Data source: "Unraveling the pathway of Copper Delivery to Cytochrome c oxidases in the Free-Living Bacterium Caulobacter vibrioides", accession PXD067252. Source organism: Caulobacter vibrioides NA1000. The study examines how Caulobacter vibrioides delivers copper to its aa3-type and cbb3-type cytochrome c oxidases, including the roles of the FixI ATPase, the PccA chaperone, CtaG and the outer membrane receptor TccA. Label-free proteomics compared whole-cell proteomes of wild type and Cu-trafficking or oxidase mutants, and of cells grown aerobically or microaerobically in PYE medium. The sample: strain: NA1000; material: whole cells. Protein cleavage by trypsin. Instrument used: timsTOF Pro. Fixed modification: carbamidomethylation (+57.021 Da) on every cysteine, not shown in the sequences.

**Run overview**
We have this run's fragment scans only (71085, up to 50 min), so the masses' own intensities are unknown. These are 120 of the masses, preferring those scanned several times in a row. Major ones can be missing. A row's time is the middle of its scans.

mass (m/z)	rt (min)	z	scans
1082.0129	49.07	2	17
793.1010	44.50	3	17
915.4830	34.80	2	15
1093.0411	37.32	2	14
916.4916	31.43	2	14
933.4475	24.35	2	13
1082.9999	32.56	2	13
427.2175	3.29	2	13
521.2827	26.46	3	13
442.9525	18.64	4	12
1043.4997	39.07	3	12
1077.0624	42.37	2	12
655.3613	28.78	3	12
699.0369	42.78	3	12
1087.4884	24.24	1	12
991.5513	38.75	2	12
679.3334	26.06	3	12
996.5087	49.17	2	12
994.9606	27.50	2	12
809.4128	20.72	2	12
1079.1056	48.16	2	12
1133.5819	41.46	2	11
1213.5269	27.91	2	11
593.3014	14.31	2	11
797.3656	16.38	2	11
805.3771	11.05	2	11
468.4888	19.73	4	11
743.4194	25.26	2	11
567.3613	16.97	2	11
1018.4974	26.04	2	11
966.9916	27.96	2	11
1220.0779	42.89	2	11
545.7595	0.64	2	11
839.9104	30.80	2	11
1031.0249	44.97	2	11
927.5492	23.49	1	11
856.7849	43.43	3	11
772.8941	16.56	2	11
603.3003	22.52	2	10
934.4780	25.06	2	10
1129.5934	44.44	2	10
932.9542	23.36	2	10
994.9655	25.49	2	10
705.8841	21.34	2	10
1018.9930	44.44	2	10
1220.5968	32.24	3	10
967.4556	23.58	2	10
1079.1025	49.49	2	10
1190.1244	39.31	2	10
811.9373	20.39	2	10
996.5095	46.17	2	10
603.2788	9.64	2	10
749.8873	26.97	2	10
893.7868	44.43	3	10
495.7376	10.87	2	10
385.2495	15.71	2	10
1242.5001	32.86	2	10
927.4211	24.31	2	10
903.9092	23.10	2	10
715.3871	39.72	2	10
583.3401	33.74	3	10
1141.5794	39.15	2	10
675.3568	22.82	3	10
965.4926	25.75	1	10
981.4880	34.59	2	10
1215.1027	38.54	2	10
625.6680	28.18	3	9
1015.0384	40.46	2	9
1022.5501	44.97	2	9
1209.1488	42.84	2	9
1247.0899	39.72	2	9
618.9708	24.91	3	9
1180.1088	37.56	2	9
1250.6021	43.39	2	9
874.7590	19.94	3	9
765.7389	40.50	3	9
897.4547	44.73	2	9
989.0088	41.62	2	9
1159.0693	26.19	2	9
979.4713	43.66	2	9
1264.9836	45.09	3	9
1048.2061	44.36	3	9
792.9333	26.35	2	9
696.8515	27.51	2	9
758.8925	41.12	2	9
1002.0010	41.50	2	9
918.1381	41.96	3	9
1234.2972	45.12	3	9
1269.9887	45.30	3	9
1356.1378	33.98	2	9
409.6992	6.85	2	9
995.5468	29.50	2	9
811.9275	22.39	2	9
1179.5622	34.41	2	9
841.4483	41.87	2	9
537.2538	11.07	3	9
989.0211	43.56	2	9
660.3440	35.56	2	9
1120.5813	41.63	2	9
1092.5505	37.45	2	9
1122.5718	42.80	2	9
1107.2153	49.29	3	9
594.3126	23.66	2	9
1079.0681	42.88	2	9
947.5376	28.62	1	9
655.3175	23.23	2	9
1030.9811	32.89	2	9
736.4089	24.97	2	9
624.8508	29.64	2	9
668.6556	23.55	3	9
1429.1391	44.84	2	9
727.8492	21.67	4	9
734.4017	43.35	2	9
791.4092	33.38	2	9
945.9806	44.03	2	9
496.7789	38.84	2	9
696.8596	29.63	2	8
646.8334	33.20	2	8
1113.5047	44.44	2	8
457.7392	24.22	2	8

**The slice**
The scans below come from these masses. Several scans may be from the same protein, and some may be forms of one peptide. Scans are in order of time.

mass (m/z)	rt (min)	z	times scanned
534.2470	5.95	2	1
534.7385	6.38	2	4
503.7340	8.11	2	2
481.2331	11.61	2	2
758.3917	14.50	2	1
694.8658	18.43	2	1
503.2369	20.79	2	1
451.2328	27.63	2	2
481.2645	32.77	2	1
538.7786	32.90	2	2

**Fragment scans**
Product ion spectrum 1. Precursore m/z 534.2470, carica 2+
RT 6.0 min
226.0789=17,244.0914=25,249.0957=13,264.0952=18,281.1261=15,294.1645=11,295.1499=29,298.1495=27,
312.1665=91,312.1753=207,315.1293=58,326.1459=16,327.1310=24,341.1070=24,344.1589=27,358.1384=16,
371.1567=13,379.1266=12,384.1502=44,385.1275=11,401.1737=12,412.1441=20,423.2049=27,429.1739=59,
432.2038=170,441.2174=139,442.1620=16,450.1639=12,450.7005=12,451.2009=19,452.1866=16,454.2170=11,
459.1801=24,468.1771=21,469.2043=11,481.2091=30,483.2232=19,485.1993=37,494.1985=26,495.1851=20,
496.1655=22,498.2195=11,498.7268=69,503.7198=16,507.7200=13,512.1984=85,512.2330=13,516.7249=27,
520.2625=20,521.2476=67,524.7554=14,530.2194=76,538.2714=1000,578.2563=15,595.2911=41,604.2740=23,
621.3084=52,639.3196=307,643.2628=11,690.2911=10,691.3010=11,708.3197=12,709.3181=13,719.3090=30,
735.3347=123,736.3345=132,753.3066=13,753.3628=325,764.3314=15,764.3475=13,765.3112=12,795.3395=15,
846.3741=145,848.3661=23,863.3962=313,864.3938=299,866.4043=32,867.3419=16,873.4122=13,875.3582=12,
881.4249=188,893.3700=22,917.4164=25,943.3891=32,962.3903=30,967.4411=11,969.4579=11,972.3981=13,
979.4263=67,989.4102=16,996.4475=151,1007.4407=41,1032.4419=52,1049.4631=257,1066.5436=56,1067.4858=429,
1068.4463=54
Ions assigned:
312.18: y2
441.22: y3
538.27: y4
639.32: y5
753.36: y6
881.42: y7
996.45: y8
498.73: y8 2+
315.13: b3
429.17: b4
530.22: b5
893.37: b8
294.16: y2-H2O
295.15: y2-NH3
423.20: y3-H2O
520.26: y4-H2O
521.25: y4-NH3
621.31: y5-H2O
736.33: y6-NH3
864.39: y7-NH3
432.20: y7-H2O 2+
979.43: y8-NH3
412.14: b4-NH3
875.36: b8-H2O
401.17: a4
1067.49: precursor
244.09: int DQ
459.18: int DQNT
Hits:
1. ADQNTPEHR, near certain, 99%

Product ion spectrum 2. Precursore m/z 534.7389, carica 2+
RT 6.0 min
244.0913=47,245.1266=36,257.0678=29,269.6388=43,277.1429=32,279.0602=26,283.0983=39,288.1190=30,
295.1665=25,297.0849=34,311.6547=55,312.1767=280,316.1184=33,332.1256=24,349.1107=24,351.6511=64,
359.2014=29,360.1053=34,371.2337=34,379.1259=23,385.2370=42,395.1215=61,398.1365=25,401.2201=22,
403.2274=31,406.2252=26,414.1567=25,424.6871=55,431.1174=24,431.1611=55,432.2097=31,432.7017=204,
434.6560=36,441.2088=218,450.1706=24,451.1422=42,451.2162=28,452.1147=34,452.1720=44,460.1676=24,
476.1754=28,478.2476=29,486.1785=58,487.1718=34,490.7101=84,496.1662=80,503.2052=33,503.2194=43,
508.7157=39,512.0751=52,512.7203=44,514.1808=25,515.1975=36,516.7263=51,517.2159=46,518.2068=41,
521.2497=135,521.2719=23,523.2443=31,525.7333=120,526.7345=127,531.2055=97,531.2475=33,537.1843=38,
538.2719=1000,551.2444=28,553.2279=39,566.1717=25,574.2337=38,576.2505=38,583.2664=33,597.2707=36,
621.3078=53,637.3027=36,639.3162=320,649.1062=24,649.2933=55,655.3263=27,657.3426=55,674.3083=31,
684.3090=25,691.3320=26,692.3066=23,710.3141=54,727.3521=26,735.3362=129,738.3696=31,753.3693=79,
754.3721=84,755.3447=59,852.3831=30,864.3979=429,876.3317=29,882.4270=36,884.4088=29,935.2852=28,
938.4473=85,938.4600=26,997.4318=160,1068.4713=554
Ions assigned:
312.18: y2
538.27: y4
269.64: y4 2+
639.32: y5
753.37: y6
997.43: y8
316.12: b3
531.21: b5
521.25: y4-NH3
621.31: y5-H2O
311.65: y5-NH3 2+
864.40: y7-H2O
432.70: y7-H2O 2+
490.71: y8-NH3 2+
514.18: b5-NH3
876.33: b8-H2O
288.12: a3
503.21: a5
525.73: precursor-H2O 2+
1068.47: precursor
244.09: int Q(deam)N
460.17: int DQ(deam)NT
Hits:
1. ADQ(deam)NTPEHR, toss-up, 40%

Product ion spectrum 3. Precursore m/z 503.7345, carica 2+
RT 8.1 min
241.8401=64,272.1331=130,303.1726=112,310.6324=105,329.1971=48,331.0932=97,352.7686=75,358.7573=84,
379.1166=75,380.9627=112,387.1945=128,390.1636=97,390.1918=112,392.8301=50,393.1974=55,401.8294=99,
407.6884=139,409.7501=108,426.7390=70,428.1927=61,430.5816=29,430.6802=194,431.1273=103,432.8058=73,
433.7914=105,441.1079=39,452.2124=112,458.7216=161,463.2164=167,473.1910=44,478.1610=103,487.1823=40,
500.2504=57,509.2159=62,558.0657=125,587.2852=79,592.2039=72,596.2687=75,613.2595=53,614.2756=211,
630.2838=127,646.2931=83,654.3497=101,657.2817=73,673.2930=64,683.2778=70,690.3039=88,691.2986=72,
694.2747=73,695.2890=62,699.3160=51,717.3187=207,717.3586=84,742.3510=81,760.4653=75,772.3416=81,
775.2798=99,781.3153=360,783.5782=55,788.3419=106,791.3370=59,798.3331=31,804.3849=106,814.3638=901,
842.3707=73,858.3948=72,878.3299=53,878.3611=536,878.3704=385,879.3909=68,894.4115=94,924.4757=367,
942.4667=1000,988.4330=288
Ions assigned:
393.20: y3
694.27: y6
781.32: y7
878.37: y8
614.28: b6
630.28: y6-CH4SO
717.32: y7-CH4SO
430.68: y8-H2O 2+
596.27: b6-H2O
Hits:
1. KPSGEDM(ox)AR, very likely, 90%

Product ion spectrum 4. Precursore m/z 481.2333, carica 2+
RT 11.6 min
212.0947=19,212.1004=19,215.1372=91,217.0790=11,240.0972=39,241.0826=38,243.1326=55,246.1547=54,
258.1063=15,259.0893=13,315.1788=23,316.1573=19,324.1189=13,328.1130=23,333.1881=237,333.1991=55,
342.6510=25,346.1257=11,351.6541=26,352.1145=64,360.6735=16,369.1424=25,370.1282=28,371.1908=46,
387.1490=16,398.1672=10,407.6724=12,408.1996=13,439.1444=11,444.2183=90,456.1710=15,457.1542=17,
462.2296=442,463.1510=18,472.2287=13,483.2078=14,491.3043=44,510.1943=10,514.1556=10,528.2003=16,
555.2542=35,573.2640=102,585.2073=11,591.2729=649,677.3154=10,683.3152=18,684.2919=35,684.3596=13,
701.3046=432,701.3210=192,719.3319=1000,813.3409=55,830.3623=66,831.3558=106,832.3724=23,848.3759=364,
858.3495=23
Ions assigned:
246.15: y2
333.19: y3
462.23: y4
591.27: y5
719.33: y6
848.38: y7
243.13: b2
371.19: b3
315.18: y3-H2O
316.16: y3-NH3
444.22: y4-H2O
573.26: y5-H2O
701.32: y6-H2O
351.65: y6-NH3 2+
830.36: y7-H2O
831.36: y7-NH3
483.21: b4-NH3
215.14: a2
472.23: precursor-H2O 2+
240.10: int EQ-H2O
258.11: int EQ
328.11: int EES-H2O
346.13: int EES
369.14: int EQE-H2O
387.15: int EQE
Hits:
1. LEQEESAR, near certain, 99%

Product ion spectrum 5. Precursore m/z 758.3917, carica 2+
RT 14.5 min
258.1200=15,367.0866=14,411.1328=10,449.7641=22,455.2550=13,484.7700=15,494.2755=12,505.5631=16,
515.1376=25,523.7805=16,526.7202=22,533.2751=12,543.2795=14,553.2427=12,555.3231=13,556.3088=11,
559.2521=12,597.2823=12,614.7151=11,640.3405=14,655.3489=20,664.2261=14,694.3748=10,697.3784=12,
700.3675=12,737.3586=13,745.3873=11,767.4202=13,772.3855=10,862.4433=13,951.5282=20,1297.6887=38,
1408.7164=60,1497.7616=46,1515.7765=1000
Ions assigned:
655.35: b7
951.53: b10
1297.69: b14
640.34: b14-H2O 2+
1408.72: b15-H2O
1515.78: precursor
Hits:
1. IAERAGGPKASASTEA, toss-up, 60%

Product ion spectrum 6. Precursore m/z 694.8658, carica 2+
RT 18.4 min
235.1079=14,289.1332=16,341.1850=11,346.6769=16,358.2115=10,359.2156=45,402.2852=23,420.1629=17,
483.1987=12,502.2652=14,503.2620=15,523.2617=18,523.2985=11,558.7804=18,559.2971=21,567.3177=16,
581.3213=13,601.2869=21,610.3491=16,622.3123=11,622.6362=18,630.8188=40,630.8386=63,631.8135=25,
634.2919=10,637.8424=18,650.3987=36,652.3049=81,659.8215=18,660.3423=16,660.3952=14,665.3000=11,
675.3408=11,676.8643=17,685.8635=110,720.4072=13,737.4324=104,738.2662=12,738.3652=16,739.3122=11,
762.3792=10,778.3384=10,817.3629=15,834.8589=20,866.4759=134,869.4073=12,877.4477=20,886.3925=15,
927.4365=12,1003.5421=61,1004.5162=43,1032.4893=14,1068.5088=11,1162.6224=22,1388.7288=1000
Ions assigned:
402.29: y3
650.40: y5
737.43: y6
866.48: y7
1003.54: y8
502.27: y8 2+
630.84: y11 2+
523.26: b6
652.30: b7
886.39: b9
720.41: y6-NH3
634.29: b7-H2O
1068.51: b11-H2O
685.86: precursor-H2O 2+
1388.73: precursor
Hits:
1. AGTGVHESFTVRK, near certain, 99%

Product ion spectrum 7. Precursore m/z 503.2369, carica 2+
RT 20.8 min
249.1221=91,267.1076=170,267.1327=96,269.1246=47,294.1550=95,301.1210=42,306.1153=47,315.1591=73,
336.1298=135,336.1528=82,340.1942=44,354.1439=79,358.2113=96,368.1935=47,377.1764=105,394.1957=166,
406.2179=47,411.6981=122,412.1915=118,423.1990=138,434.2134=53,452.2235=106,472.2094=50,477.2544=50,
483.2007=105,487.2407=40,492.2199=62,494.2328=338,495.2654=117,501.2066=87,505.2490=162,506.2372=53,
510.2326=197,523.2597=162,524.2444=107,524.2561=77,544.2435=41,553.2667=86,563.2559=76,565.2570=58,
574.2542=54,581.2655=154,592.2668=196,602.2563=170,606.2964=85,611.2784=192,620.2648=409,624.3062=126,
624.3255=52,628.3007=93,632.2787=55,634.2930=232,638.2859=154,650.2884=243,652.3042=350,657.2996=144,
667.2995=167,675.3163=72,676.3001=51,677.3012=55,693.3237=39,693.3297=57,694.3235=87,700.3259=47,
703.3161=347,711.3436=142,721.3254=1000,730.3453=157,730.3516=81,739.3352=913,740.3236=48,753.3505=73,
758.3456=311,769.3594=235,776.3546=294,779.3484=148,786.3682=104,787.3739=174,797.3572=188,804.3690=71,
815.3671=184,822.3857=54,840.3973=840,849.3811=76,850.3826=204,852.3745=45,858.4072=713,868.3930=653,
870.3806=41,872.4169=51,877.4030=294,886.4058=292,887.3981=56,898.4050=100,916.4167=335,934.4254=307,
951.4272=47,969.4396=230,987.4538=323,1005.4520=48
Relative to scan 6, this peptide measures about 383.26 Da lighter. The peaks in common include that scan's b6, b7 and b9. Moved by the same mass: that scan's y5 to 267.13 (y2 here).
Ions assigned:
267.13: y2
483.20: y4
620.26: y5
776.35: y7
877.40: y8
934.43: y9
523.26: b6
652.30: b7
739.34: b8
886.41: b9
249.12: y2-H2O
336.15: y3-H2O
602.26: y5-H2O
758.35: y7-H2O
916.42: y9-H2O
269.12: b4-H2O
368.19: b5-H2O
505.25: b6-H2O
634.29: b7-H2O
721.33: b8-H2O
868.39: b9-H2O
495.27: a6
624.31: a7
711.34: a8
858.41: a9
494.23: precursor-H2O 2+
267.11: int HE
294.16: int GVH
423.20: int GVHE
501.21: int HESF
Hits:
1. AGTGVHESFT, near certain, 99%

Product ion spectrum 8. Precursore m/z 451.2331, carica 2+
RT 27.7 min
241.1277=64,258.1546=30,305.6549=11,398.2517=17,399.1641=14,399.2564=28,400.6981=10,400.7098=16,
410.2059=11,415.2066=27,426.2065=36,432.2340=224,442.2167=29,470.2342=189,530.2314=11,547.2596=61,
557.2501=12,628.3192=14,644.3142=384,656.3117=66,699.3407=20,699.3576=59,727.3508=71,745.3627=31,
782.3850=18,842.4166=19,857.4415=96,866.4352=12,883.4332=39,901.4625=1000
Ions assigned:
432.23: y3
547.26: y4
644.31: y5
400.71: y6 2+
258.15: b2
470.23: b4
656.31: b5
727.35: b6
415.21: y3-NH3
530.23: y4-NH3
241.13: b2-NH3
628.32: a5
699.36: a6
901.46: precursor
399.16: int PDW
Hits:
1. TRPDWAR, near certain, 99%

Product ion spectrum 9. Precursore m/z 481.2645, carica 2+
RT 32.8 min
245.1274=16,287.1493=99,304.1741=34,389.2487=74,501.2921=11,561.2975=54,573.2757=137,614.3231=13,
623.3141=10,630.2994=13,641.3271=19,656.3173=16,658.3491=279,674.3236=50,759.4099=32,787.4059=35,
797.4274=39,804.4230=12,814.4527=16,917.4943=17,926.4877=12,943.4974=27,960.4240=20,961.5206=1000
Ions assigned:
389.25: y3
561.30: y5
658.35: y6
814.45: y7
304.17: b2
573.28: b5
674.32: b6
787.41: b7
641.33: y6-NH3
797.43: y7-NH3
287.15: b2-NH3
656.32: b6-H2O
759.41: a7
961.52: precursor
Hits:
1. FRPGDTLR, near certain, 99%

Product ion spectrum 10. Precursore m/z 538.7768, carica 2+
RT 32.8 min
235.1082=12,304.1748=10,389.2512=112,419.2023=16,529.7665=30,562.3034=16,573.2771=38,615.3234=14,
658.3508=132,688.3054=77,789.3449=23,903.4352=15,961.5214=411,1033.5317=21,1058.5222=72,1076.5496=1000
Against scan 9, this peptide measures about 115.02 Da heavier. The peaks in common include scan 9's y3 and y6. Shifted by that mass: that scan's b2 to 419.20 (b3 here), b5 to 688.31 (b6 here), b6 to 789.34 (b7 here).
Ions assigned:
389.25: y3
658.35: y6
961.52: y8
419.20: b3
573.28: b5
688.31: b6
789.34: b7
235.11: a2
529.77: precursor-H2O 2+
1076.55: precursor
304.17: int FR
Hits:
1. DFRPGDTLR, near certain, 99%

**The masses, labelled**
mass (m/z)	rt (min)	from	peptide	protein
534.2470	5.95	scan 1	ADQNTPEHR	tonB1
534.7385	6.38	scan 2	ADQ(deam)NTPEHR (only a guess)	tonB1, if the peptide is right
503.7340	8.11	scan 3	KPSGEDM(ox)AR	tonB1
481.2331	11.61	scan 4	LEQEESAR	rplS
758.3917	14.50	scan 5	IAERAGGPKASASTEA (uncertain)	rplS, if the peptide is right
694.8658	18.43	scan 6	AGTGVHESFTVRK	rplS
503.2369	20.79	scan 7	AGTGVHESFT	rplS
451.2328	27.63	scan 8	TRPDWAR	tonB1
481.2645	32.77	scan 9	FRPGDTLR	rplS
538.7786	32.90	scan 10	DFRPGDTLR	rplS

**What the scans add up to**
- Scans 1, 3 and 8: 3 peptides of TonB1 protein (tonB1, A0A0H3C912). These scans cover residues 2-10 and 148-163 of its 243 residues. Scan 2 may belong here too.
- Scans 4, 6, 7, 9 and 10: 5 peptides of Large ribosomal subunit protein bL19 (rplS, P58167). These scans cover residues 9-16, 25-33 and 57-69 of its 131 residues. Scan 5 may belong here too.